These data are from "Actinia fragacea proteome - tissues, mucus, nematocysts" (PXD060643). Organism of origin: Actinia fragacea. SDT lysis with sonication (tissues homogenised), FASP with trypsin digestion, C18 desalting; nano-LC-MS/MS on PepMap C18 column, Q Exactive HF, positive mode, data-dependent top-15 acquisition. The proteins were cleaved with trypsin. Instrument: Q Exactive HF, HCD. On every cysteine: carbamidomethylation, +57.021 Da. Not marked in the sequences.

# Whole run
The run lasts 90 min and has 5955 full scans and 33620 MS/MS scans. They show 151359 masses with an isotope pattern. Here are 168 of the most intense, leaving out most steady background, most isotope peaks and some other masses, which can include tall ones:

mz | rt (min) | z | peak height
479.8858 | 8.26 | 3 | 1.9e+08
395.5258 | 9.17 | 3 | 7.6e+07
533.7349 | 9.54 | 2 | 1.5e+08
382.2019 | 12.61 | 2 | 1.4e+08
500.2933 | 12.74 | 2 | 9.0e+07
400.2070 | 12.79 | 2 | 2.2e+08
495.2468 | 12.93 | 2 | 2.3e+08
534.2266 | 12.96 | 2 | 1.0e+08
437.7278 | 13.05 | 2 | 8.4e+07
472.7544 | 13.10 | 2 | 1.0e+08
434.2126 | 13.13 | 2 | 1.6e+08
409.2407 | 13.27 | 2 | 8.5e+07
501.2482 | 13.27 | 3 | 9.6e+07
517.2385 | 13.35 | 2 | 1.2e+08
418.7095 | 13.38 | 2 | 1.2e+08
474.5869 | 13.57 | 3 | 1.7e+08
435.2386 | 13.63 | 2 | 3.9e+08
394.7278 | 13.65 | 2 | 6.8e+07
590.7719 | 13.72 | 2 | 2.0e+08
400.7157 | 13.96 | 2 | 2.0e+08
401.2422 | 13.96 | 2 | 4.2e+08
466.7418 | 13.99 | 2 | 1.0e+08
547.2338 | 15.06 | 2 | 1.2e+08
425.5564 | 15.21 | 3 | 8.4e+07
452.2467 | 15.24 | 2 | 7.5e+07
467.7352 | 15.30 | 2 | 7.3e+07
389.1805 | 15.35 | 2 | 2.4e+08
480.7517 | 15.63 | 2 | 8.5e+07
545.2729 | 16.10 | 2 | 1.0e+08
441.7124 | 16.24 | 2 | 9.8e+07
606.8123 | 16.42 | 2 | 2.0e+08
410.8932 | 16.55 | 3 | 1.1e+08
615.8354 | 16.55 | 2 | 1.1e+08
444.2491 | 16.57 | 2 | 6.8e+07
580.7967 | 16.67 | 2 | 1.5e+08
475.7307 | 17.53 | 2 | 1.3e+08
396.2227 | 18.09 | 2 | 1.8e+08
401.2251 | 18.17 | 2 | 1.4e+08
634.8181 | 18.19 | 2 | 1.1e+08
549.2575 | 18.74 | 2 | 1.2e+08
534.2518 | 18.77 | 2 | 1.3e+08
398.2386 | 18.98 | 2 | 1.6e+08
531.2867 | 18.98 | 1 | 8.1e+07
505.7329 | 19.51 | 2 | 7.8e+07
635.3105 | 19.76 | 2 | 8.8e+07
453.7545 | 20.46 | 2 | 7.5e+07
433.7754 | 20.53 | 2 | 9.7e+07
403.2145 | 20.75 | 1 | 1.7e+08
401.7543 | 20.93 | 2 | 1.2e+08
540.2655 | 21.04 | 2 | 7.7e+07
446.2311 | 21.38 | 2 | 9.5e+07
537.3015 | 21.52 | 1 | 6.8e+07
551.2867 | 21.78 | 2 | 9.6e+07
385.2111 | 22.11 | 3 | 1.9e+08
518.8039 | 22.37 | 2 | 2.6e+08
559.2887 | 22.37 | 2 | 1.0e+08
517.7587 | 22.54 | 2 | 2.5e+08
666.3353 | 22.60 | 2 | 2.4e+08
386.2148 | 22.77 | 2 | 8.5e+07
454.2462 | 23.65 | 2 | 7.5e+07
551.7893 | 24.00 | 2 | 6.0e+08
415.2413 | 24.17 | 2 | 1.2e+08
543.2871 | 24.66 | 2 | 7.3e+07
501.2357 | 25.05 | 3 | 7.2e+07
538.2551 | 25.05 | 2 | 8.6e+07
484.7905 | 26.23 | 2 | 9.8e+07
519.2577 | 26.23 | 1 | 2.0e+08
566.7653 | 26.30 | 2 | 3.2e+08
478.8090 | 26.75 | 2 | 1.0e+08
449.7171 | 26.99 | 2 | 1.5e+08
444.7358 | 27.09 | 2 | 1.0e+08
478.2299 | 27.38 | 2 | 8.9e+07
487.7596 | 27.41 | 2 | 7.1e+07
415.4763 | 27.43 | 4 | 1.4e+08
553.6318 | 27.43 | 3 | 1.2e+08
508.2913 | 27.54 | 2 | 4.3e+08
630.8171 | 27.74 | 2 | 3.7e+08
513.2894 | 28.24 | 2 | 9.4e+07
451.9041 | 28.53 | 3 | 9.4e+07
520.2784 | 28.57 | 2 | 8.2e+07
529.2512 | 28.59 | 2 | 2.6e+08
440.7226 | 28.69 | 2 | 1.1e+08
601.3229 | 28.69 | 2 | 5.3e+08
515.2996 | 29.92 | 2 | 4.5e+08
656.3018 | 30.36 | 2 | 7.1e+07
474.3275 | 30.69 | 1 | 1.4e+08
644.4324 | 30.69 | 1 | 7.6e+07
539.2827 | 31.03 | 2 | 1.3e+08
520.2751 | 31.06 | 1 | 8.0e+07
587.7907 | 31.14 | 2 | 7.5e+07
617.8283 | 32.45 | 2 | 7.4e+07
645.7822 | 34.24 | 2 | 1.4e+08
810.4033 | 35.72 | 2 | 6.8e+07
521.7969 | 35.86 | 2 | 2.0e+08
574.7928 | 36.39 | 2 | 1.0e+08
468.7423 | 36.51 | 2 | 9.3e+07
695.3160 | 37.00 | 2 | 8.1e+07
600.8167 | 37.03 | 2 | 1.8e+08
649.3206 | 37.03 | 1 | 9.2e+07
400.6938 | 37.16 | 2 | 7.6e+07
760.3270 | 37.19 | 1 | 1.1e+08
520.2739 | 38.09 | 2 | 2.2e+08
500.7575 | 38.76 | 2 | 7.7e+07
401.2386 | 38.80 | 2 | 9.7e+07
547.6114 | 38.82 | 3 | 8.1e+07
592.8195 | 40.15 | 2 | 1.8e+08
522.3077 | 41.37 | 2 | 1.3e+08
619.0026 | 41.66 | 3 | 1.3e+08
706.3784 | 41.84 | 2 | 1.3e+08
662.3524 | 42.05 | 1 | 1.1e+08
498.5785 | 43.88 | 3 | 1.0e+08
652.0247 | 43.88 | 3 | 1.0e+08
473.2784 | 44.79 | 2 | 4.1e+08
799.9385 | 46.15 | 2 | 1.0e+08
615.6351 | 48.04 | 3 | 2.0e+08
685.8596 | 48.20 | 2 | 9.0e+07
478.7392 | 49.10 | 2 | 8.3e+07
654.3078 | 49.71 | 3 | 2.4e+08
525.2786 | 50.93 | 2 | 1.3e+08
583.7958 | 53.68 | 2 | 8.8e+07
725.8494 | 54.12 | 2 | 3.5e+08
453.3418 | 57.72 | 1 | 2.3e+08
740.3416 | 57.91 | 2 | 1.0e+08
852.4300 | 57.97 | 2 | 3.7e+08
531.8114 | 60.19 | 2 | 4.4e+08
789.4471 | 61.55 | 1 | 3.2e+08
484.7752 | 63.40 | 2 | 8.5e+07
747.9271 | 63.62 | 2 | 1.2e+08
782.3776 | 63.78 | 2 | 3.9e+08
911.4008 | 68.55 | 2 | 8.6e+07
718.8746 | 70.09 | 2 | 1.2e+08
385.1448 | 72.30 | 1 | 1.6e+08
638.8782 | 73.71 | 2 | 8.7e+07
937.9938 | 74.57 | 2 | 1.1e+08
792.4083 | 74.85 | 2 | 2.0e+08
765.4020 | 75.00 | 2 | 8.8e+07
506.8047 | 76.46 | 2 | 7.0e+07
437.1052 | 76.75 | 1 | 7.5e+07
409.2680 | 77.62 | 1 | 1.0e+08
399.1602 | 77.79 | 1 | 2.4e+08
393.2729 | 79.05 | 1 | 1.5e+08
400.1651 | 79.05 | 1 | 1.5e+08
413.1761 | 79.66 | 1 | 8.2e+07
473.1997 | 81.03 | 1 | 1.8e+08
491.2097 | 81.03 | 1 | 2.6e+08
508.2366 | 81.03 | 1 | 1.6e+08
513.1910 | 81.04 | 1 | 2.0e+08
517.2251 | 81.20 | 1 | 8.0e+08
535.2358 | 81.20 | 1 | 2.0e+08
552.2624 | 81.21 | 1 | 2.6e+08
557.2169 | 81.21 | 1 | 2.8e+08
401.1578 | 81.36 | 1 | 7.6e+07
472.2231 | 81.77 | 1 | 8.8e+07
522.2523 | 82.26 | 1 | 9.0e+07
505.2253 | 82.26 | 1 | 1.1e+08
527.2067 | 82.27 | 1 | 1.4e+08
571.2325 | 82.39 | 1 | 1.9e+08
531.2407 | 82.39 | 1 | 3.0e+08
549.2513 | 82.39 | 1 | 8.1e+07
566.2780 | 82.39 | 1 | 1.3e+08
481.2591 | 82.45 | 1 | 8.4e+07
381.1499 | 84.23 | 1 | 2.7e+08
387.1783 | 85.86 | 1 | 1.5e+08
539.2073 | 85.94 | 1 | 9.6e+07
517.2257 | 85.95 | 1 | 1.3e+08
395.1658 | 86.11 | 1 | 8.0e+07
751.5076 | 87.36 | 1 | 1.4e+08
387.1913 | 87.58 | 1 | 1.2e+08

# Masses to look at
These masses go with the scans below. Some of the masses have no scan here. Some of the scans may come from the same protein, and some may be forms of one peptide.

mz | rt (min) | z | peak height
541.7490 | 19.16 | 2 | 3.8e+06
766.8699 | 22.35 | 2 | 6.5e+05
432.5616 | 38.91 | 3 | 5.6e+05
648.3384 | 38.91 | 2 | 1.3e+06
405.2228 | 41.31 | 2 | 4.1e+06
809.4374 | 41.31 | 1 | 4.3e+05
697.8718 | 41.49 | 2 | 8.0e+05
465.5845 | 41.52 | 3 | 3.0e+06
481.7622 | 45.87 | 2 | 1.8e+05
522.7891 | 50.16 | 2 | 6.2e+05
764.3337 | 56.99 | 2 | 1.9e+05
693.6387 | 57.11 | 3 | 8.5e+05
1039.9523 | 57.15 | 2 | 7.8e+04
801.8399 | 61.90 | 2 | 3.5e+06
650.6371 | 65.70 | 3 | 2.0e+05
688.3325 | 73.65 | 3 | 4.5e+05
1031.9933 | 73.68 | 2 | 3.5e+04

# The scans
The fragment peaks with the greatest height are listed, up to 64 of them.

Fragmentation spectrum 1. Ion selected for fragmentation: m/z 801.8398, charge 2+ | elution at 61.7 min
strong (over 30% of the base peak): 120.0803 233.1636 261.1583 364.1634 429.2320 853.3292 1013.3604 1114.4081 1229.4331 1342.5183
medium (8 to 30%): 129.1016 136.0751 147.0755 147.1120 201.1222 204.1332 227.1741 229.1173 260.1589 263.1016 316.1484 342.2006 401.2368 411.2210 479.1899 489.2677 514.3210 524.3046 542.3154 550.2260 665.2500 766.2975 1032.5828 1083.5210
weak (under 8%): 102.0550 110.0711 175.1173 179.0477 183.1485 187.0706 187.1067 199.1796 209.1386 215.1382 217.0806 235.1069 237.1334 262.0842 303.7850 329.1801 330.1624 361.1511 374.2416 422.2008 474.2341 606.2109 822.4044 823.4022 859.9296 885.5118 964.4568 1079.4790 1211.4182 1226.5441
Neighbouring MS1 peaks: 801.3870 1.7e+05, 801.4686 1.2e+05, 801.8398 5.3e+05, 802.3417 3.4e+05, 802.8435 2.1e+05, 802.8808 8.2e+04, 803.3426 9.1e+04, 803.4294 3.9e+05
What each peak is: 147.1120 (y1+); 204.1332 (y2+); 364.1634 (y3+); 479.1899 (y4+); 550.2260 (y5+); 665.2500 (y6+); 766.2975 (y7+); 853.3292 (y8+); 1013.3604 (y9+); 1114.4081 (y10+); 1229.4331 (y11+); 1342.5183 (y12+); 261.1583 (b2+); 374.2416 (b3+); 489.2677 (b4+); 129.1016 (y1-H2O+); 187.1067 (y2-NH3+); 1211.4182 (y11-H2O+); 606.2109 (y11-H2O++); 233.1636 (a2+); 187.0706 (internal DA); 199.1796 (internal LL-CO); 201.1222 (internal LD-CO); 217.0806 (internal DT); 227.1741 (internal LL); 229.1173 (internal LD); 262.0842 (internal TC); 330.1624 (internal LDT); 342.2006 (internal LLD); 120.0803 (immonium F)
Best match: FLLDTCSTDADCGK
Probability: 0.99
Next best: none

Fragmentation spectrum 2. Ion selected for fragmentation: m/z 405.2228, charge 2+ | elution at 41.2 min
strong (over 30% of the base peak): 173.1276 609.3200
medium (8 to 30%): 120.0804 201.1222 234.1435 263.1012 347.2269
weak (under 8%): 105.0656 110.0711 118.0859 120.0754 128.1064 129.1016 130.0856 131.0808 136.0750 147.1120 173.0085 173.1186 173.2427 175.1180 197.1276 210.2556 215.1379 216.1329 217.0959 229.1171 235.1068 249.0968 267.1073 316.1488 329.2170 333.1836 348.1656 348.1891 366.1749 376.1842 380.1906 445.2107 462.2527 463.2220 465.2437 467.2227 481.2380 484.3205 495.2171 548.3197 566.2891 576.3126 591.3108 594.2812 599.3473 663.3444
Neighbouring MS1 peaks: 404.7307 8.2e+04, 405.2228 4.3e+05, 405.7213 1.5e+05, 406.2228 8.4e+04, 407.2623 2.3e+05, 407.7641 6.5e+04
What each peak is: 147.1120 (y1+); 234.1435 (y2+); 347.2269 (y3+); 462.2527 (y4+); 609.3200 (y5+); 201.1222 (b2+); 348.1891 (b3+); 129.1016 (y1-H2O+); 130.0856 (y1-NH3+); 216.1329 (y2-H2O+); 329.2170 (y3-H2O+); 591.3108 (y5-H2O+); 445.2107 (b4-H2O+); 173.1276 (a2+); 229.1171 (internal DL); 235.1068 (internal FD-CO); 263.1012 (internal FD); 316.1488 (internal DLS); 376.1842 (internal IFD); 120.0804 (immonium F)
Best match: SIFDLSK
Probability: 0.95
Next best: none

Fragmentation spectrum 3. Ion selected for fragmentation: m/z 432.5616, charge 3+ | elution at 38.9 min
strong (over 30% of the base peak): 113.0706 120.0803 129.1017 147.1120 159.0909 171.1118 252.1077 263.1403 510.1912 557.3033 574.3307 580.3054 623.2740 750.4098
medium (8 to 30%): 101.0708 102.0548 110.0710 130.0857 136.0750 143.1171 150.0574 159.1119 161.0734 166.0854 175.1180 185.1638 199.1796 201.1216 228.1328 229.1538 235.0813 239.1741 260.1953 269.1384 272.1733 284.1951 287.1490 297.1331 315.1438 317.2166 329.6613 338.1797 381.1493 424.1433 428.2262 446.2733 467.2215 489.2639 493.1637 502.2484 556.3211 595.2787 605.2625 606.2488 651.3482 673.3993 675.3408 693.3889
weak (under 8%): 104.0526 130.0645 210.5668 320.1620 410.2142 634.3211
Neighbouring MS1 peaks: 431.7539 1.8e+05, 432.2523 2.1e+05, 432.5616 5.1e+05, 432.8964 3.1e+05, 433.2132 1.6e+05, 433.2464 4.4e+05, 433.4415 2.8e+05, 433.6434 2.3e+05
What each peak is: 147.1120 (y1+); 260.1953 (y2+); 446.2733 (y3+); 574.3307 (y4+); 673.3993 (y5+); 252.1077 (b2+); 381.1493 (b3+); 510.1912 (b4+); 623.2740 (b5+); 129.1017 (y1-H2O+); 130.0857 (y1-NH3+); 556.3211 (y4-H2O+); 557.3033 (y4-NH3+); 235.0813 (b2-NH3+); 493.1637 (b4-NH3+); 605.2625 (b5-H2O+); 606.2488 (b5-NH3+); 595.2787 (a5+); 428.2262 (internal QWI); 101.0708 (immonium Q); 102.0548 (immonium E); 110.0710 (immonium H); 159.0909 (immonium W)
Best match: NHEELVQWIK
Probability: 0.99
Next best: none

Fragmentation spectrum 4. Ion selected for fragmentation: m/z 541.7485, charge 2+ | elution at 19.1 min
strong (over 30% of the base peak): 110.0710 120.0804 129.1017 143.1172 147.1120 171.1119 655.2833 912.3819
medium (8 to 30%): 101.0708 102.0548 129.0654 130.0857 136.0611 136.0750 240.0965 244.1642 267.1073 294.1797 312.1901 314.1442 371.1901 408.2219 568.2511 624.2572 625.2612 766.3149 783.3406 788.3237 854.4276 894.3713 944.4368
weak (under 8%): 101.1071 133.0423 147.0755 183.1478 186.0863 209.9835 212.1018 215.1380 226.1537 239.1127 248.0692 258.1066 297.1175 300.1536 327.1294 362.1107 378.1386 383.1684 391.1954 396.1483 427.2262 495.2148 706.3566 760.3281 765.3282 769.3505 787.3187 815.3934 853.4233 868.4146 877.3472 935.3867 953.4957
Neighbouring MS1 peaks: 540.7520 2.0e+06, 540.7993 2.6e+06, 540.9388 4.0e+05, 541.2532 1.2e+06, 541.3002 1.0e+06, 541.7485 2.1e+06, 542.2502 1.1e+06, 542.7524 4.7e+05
What each peak is: 147.1120 (y1+); 294.1797 (y2+); 408.2219 (y3+); 568.2511 (y4+); 655.2833 (y5+); 783.3406 (y6+); 912.3819 (y7+); 171.1119 (b2+); 300.1536 (b3+); 129.1017 (y1-H2O+); 130.0857 (y1-NH3+); 391.1954 (y3-NH3+); 765.3282 (y6-H2O+); 766.3149 (y6-NH3+); 383.1684 (y6-H2O++); 894.3713 (y7-H2O+); 143.1172 (a2+); 240.0965 (internal EQ-H2O); 248.0692 (internal SC); 258.1066 (internal EQ); 362.1107 (internal SCN); 371.1901 (internal LEQ); 101.0708 (immonium Q); 101.1071 (immonium K); 102.0548 (immonium E); 120.0804 (immonium F); 133.0423 (immonium C(cam))
Best match: GLEQSCNFK
Probability: 0.99
Next best: none

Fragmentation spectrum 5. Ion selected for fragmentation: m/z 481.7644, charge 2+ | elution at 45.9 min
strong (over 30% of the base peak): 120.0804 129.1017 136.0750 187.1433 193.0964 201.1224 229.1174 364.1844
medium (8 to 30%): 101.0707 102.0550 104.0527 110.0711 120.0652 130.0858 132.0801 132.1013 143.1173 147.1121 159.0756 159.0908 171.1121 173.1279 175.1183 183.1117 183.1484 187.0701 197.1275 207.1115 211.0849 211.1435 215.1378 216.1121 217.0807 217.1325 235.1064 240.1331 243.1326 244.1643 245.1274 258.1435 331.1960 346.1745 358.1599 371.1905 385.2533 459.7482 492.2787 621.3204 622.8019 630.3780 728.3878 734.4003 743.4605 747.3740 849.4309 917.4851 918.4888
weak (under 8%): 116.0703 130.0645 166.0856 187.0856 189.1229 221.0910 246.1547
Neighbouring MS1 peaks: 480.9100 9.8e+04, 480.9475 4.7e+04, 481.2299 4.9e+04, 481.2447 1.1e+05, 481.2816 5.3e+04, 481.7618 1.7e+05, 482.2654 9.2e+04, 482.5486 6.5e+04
What each peak is: 120.0652 (y1+); 364.1844 (y3+); 492.2787 (y4+); 621.3204 (y5+); 734.4003 (y6+); 849.4309 (y7+); 229.1174 (b2+); 102.0550 (y1-H2O+); 346.1745 (y3-H2O+); 201.1224 (a2+); 358.1599 (internal DLE); 120.0804 (immonium F)
Best match: IDLEKPFT
Probability: 0.99
Next best: none

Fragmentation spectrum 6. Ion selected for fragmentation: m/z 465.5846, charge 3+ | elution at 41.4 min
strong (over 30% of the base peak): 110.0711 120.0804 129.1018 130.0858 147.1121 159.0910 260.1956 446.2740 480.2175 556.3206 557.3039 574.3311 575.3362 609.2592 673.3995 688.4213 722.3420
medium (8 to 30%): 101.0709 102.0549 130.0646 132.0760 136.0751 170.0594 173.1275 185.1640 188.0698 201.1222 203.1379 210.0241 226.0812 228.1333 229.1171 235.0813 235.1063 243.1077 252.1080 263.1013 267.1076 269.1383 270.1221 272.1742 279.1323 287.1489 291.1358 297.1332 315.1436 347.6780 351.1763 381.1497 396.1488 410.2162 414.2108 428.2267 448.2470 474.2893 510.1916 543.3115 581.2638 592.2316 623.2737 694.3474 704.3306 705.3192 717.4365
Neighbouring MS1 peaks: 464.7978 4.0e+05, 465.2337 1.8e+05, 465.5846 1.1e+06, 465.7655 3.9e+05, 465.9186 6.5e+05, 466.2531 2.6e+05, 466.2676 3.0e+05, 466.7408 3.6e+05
Relative to scan 3, this peptide measures about 99.07 Da heavier. Recurring here: scan 3's y1+, y2+, y3+, y4+ and y5+. Moved by the same mass: that scan's b2+ to 351.1763 (b3+ here), b3+ to 480.2175 (b4+ here), b4+ to 609.2592 (b5+ here), b5+ to 722.3420 (b6+ here).
What each peak is: 147.1121 (y1+); 260.1956 (y2+); 446.2740 (y3+); 574.3311 (y4+); 673.3995 (y5+); 351.1763 (b3+); 480.2175 (b4+); 609.2592 (b5+); 722.3420 (b6+); 129.1018 (y1-H2O+); 130.0858 (y1-NH3+); 556.3206 (y4-H2O+); 557.3039 (y4-NH3+); 592.2316 (b5-NH3+); 704.3306 (b6-H2O+); 705.3192 (b6-NH3+); 581.2638 (a5+); 694.3474 (a6+); 228.1333 (internal VQ); 252.1080 (internal NH); 267.1076 (internal HE); 287.1489 (internal QW-CO); 315.1436 (internal QW); 381.1497 (internal NHE); 396.1488 (internal HEE); 414.2108 (internal VQW); 428.2267 (internal QWI); 510.1916 (internal NHEE); 101.0709 (immonium Q); 102.0549 (immonium E); 110.0711 (immonium H); 159.0910 (immonium W)
Best match: VNHEELVQWIK
Probability: 0.99
Next best: none

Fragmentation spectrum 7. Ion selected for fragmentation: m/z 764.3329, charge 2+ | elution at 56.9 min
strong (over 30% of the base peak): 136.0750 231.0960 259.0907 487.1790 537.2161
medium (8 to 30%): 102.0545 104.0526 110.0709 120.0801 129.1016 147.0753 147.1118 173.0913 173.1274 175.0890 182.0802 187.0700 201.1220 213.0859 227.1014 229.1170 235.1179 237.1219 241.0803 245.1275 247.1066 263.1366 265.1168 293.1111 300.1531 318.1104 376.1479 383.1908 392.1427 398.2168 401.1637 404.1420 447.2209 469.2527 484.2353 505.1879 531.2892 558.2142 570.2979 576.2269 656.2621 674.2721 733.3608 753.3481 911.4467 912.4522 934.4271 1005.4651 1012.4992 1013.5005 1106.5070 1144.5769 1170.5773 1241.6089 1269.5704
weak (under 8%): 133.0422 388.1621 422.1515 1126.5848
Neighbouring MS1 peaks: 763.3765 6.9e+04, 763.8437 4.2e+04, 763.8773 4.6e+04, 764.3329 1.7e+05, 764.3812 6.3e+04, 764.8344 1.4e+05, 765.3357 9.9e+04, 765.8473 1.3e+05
What each peak is: 182.0802 (y1+); 537.2161 (y4+); 674.2721 (y5+); 934.4271 (y7+); 1005.4651 (y8+); 1106.5070 (y9+); 1269.5704 (y10+); 259.0907 (b2+); 422.1515 (b3+); 293.1111 (y2-H2O+); 656.2621 (y5-H2O+); 241.0803 (b2-H2O+); 404.1420 (b3-H2O+); 505.1879 (b4-H2O+); 576.2269 (b5-H2O+); 102.0545 (a1+); 231.0960 (a2+); 173.0913 (internal TA); 227.1014 (internal PE); 235.1179 (internal HP); 237.1219 (internal YT-CO); 247.1066 (internal YT-H2O); 265.1168 (internal YT); 398.2168 (internal FLH); 469.2527 (internal AFLH); 110.0709 (immonium H); 120.0801 (immonium F); 136.0750 (immonium Y)
Best match: EEYTAFLHPEEY
Probability: 0.99
Next best: none

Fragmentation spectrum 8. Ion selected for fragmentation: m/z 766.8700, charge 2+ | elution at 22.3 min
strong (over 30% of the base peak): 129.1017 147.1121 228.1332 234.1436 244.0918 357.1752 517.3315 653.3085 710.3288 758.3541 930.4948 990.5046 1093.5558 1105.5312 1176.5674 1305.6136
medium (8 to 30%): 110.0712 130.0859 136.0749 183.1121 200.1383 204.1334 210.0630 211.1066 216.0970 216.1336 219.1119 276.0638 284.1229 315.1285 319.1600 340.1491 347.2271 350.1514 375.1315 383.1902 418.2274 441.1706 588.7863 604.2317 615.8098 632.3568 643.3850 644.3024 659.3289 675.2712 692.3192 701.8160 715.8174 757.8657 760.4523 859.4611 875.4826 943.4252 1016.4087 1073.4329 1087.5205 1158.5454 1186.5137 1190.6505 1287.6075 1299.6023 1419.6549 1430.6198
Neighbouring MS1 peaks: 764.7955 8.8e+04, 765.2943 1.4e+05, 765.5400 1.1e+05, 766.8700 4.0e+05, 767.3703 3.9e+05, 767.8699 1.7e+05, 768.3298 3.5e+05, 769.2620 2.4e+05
What each peak is: 147.1121 (y1+); 234.1436 (y2+); 347.2271 (y3+); 517.3315 (y5+); 632.3568 (y6+); 760.4523 (y7+); 875.4826 (y8+); 990.5046 (y9+); 1105.5312 (y10+); 1176.5674 (y11+); 588.7863 (y11++); 1305.6136 (y12+); 653.3085 (y12++); 1419.6549 (y13+); 710.3288 (y13++); 228.1332 (b2+); 357.1752 (b3+); 1016.4087 (b9+); 1073.4329 (b10+); 1186.5137 (b11+); 1299.6023 (b12+); 129.1017 (y1-H2O+); 130.0859 (y1-NH3+); 216.1336 (y2-H2O+); 1087.5205 (y10-H2O+); 1287.6075 (y12-H2O+); 644.3024 (y12-H2O++); 701.8160 (y13-NH3++); 211.1066 (b2-NH3+); 340.1491 (b3-NH3+); 200.1383 (a2+); 757.8657 (precursor-H2O++); 758.3541 (precursor-NH3++); 216.0970 (internal NE-CO); 244.0918 (internal NE); 315.1285 (internal NEA)
Best match: INEADDDKDGLLSK
Probability: 0.99
Next best: none

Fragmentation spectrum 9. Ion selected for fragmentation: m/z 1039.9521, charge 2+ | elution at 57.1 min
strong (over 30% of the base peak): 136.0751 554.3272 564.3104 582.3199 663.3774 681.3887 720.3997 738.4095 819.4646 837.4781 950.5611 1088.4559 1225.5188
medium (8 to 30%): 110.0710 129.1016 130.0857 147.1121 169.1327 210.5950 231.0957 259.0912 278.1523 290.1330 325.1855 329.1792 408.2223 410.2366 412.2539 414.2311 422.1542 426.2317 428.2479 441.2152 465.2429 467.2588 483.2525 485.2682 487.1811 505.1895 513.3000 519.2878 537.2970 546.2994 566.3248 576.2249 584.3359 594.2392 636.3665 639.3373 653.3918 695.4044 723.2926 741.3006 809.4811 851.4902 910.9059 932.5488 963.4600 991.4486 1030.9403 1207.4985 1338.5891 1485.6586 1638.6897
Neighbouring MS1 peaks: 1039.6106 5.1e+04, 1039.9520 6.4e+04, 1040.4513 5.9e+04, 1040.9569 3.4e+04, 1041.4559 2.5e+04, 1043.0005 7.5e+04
Against scan 7, the neutral mass is about 551.24 Da heavier. Shared peaks include that scan's b2+ and b3+. Moved by the same mass: that scan's y4+ to 1088.4559 (y8+ here), y5+ to 1225.5188 (y9+ here), y7+ to 1485.6586 (y11+ here).
What each peak is: 147.1121 (y1+); 278.1523 (y2+); 441.2152 (y3+); 1088.4559 (y8+); 1225.5188 (y9+); 1338.5891 (y10+); 1485.6586 (y11+); 910.9059 (y14++); 259.0912 (b2+); 422.1542 (b3+); 594.2392 (b5+); 741.3006 (b6+); 991.4486 (b8+); 1638.6897 (b13+); 129.1016 (y1-H2O+); 130.0857 (y1-NH3+); 1207.4985 (y9-H2O+); 505.1895 (b4-H2O+); 576.2249 (b5-H2O+); 723.2926 (b6-H2O+); 231.0957 (a2+); 963.4600 (a8+); 1030.9403 (precursor-H2O++); 110.0710 (immonium H); 136.0751 (immonium Y)
Best match: EEYTAFLHPEEYEYMK
Probability: 0.99
Next best: none

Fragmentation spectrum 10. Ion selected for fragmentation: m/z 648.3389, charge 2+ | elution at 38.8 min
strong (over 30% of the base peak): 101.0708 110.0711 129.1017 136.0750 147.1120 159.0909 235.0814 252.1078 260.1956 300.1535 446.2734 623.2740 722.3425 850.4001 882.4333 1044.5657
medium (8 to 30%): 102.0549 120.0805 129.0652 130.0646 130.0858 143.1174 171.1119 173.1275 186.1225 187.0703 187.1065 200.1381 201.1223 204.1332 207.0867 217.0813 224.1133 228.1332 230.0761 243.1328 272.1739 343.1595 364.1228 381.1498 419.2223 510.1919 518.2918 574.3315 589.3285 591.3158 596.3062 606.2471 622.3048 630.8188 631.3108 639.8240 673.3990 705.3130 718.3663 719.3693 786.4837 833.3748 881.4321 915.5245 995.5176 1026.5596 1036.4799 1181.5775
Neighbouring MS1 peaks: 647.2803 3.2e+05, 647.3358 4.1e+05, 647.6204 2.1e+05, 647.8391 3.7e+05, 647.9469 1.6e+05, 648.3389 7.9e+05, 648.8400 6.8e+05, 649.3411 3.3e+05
The same neutral mass as scan 3, in a different charge state and at about the same time. Shared peaks include scan 3's b3+, b4+, b5+, y1+, y2+, y3+, y4+ and y5+.
What each peak is: 147.1120 (y1+); 260.1956 (y2+); 446.2734 (y3+); 574.3315 (y4+); 673.3990 (y5+); 786.4837 (y6+); 915.5245 (y7+); 1044.5657 (y8+); 591.3158 (y9++); 252.1078 (b2+); 381.1498 (b3+); 510.1919 (b4+); 623.2740 (b5+); 722.3425 (b6+); 850.4001 (b7+); 1036.4799 (b8+); 129.1017 (y1-H2O+); 130.0858 (y1-NH3+); 1026.5596 (y8-H2O+); 235.0814 (b2-NH3+); 364.1228 (b3-NH3+); 606.2471 (b5-NH3+); 705.3130 (b6-NH3+); 833.3748 (b7-NH3+); 224.1133 (a2+); 639.8240 (precursor-NH3++); 200.1381 (internal VQ-CO); 228.1332 (internal VQ); 243.1328 (internal EL); 101.0708 (immonium Q); 102.0549 (immonium E); 110.0711 (immonium H); 159.0909 (immonium W)
Best match: NHEELVQWIK
Probability: 0.99
Next best: none

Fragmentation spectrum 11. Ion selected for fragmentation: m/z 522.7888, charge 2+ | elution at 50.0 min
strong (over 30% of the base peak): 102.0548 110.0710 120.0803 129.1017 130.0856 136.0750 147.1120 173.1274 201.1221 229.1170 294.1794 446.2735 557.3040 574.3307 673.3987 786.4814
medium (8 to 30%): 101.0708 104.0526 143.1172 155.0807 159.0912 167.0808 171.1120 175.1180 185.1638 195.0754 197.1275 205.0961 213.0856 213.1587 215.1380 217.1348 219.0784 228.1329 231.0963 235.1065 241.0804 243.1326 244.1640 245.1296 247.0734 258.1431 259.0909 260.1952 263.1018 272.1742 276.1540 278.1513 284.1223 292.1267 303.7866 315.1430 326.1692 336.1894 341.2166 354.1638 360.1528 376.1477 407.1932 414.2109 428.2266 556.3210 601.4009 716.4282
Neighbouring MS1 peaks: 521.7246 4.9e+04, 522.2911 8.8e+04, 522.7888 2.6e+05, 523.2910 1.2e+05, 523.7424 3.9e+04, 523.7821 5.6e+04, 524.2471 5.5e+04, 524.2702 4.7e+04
Compared with scan 3, the neutral mass is about 251.10 Da lighter. Recurring here: that scan's y1+, y2+, y3+, y4+ and y5+. Shifted by that mass: scan 3's b4+ to 259.0909 (b2+ here).
What each peak is: 147.1120 (y1+); 260.1952 (y2+); 446.2735 (y3+); 574.3307 (y4+); 673.3987 (y5+); 786.4814 (y6+); 259.0909 (b2+); 129.1017 (y1-H2O+); 130.0856 (y1-NH3+); 556.3210 (y4-H2O+); 557.3040 (y4-NH3+); 241.0804 (b2-H2O+); 354.1638 (b3-H2O+); 102.0548 (a1+); 231.0963 (a2+); 341.2166 (internal LVQ); 414.2109 (internal VQW); 428.2266 (internal QWI); 101.0708 (immonium Q); 159.0912 (immonium W)
Best match: EELVQWIK
Probability: 0.99
Next best: none

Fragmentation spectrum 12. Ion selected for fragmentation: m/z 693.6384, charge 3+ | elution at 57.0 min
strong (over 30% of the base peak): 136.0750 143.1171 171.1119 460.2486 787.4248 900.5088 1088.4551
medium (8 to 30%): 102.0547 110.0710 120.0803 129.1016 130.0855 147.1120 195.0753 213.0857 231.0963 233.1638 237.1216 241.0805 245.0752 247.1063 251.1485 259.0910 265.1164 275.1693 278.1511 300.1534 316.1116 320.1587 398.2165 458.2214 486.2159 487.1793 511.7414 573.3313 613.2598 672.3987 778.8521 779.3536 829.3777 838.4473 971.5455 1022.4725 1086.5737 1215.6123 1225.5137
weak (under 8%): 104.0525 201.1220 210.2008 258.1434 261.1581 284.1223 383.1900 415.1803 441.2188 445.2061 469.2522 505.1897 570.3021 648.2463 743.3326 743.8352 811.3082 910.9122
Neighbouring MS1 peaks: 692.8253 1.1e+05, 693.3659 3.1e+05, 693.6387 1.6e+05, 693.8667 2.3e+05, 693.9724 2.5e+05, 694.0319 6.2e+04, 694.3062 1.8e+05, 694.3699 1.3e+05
The same neutral mass as scan 9, in a different charge state and at about the same time. Shared peaks include that scan's b2+, y1+, y2+, y3+, y8+, y9+ and y14++.
What each peak is: 147.1120 (y1+); 278.1511 (y2+); 441.2188 (y3+); 1088.4551 (y8+); 1225.5137 (y9+); 613.2598 (y9++); 743.3326 (y11++); 778.8521 (y12++); 829.3777 (y13++); 910.9122 (y14++); 259.0910 (b2+); 129.1016 (y1-H2O+); 130.0855 (y1-NH3+); 241.0805 (b2-H2O+); 505.1897 (b4-H2O+); 102.0547 (a1+); 231.0963 (a2+); 320.1587 (internal TAF); 398.2165 (internal FLH); 469.2522 (internal AFLH); 648.2463 (internal PEEYE); 811.3082 (internal PEEYEY); 104.0525 (immonium M); 110.0710 (immonium H); 120.0803 (immonium F); 136.0750 (immonium Y); 743.8352 (y11++ isotope); 779.3536 (y12++ isotope)
Best match: EEYTAFLHPEEYEYMK
Probability: 0.99
Next best: none

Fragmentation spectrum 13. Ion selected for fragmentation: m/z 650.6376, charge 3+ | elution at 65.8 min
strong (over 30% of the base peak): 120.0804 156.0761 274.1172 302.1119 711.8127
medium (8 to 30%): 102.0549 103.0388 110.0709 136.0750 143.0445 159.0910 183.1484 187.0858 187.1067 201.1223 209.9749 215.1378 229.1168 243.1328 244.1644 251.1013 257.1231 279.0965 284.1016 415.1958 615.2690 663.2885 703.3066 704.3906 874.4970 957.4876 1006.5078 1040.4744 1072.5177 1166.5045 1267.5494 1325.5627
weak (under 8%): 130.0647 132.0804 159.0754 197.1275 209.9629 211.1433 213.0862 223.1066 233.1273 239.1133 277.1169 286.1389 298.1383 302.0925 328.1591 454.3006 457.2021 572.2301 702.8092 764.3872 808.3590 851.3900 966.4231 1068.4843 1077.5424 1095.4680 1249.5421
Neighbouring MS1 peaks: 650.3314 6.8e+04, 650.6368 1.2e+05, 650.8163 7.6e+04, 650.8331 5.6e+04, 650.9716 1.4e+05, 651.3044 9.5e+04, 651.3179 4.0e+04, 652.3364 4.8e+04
What each peak is: 156.0761 (y1+); 257.1231 (y2+); 328.1591 (y3+); 457.2021 (y4+); 615.2690 (y6+); 851.3900 (y8+); 966.4231 (y9+); 1325.5627 (y12+); 663.2885 (y12++); 711.8127 (y13++); 302.1119 (b2+); 415.1958 (b3+); 239.1133 (y2-H2O+); 702.8092 (y13-H2O++); 284.1016 (b2-H2O+); 274.1172 (a2+); 159.0754 (internal SA); 183.1484 (internal IP-CO); 187.1067 (internal VS); 211.1433 (internal IP); 213.0862 (internal PD); 572.2301 (internal PPDFD); 102.0549 (immonium E); 110.0709 (immonium H); 120.0804 (immonium F); 159.0910 (immonium W); 703.3066 (y13-H2O++ isotope)
Best match: DWIIPPDFDHVSAEATH
Probability: 0.99
Next best: none

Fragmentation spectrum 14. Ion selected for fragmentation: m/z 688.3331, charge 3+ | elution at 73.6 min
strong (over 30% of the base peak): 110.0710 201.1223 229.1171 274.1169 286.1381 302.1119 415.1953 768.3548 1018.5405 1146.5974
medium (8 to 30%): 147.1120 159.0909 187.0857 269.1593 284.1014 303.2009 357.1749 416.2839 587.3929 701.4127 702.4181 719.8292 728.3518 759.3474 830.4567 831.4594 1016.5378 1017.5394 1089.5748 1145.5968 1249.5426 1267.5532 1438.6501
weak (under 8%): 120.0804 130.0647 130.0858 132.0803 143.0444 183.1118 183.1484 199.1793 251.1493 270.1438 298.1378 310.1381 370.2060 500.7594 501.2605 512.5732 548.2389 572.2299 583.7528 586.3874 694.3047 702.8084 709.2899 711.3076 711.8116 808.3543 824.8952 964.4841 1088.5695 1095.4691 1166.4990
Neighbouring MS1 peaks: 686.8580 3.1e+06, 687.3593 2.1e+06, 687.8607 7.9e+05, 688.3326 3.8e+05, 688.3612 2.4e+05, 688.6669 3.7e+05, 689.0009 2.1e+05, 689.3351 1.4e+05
Against scan 13, this peptide measures about 113.09 Da heavier. The peaks in common include that scan's b2+ and b3+. Moved by the same mass: scan 13's y1+ to 269.1593 (y2+ here), y2+ to 370.2060 (y3+ here), y6+ to 728.3518 (y7+ here), y8+ to 964.4841 (y9+ here), y12+ to 1438.6501 (y13+ here).
What each peak is: 269.1593 (y2+); 370.2060 (y3+); 728.3518 (y7+); 964.4841 (y9+); 1438.6501 (y13+); 719.8292 (y13++); 768.3548 (y14++); 824.8952 (y15++); 302.1119 (b2+); 415.1953 (b3+); 251.1493 (y2-H2O+); 759.3474 (y14-H2O++); 284.1014 (b2-H2O+); 274.1169 (a2+); 310.1381 (internal PPD); 572.2299 (internal PPDFD); 709.2899 (internal PPDFDH); 711.3076 (internal PDFDHV); 110.0710 (immonium H); 120.0804 (immonium F); 159.0909 (immonium W)
Best match: DWIIPPDFDHVSAEATHL
Probability: 0.90
Next best: none

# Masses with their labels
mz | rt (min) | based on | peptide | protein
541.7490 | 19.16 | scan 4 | GLEQSCNFK | Uncharacterized protein LOC116296195 (A0A6P8I5M2)
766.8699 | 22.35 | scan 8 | INEADDDKDGLLSK | Reticulocalbin-3 (A0A6P8HWS6)
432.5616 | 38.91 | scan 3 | NHEELVQWIK | Reticulocalbin-3 (A0A6P8HWS6)
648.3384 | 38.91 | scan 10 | NHEELVQWIK | Reticulocalbin-3 (A0A6P8HWS6)
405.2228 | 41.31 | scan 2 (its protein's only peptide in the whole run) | SIFDLSK | Uncharacterized methyltransferase C25B8.09-like (A0A6P8J3D6) (rests on one peptide)
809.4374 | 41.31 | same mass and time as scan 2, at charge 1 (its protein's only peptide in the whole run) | SIFDLSK | Uncharacterized methyltransferase C25B8.09-like (A0A6P8J3D6) (rests on one peptide)
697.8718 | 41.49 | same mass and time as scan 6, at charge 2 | VNHEELVQWIK | Reticulocalbin-3 (A0A6P8HWS6)
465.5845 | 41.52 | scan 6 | VNHEELVQWIK | Reticulocalbin-3 (A0A6P8HWS6)
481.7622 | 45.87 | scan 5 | IDLEKPFT | Reticulocalbin-3 (A0A6P8HWS6)
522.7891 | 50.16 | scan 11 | EELVQWIK | Reticulocalbin-3 (A0A6P8HWS6)
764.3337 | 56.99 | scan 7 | EEYTAFLHPEEY | Reticulocalbin-3 (A0A6P8HWS6)
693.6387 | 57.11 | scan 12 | EEYTAFLHPEEYEYMK | Reticulocalbin-3 (A0A6P8HWS6)
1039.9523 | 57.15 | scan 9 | EEYTAFLHPEEYEYMK | Reticulocalbin-3 (A0A6P8HWS6)
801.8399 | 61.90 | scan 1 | FLLDTCSTDADCGK | Uncharacterized protein LOC116296195 (A0A6P8I5M2)
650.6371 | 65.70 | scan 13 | DWIIPPDFDHVSAEATH | Reticulocalbin-3 (A0A6P8HWS6)
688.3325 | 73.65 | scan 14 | DWIIPPDFDHVSAEATHL | Reticulocalbin-3 (A0A6P8HWS6)
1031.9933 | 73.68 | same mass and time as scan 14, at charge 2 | DWIIPPDFDHVSAEATHL | Reticulocalbin-3 (A0A6P8HWS6)

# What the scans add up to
- Scans 1 and 4: 2 peptides of Uncharacterized protein LOC116296195 (LOC116296195, A0A6P8I5M2, Actinia tenebrosa). These scans cover residues 33-46 and 62-70 of its 101 residues.
- Scans 3, 5, 6, 7, 8, 9, 10, 11, 12, 13 and 14: 9 peptides of Reticulocalbin-3 (LOC116296008, A0A6P8HWS6, Actinia tenebrosa). These scans cover residues 91-101, 138-145, 192-207 and 277-308 of its 337 residues.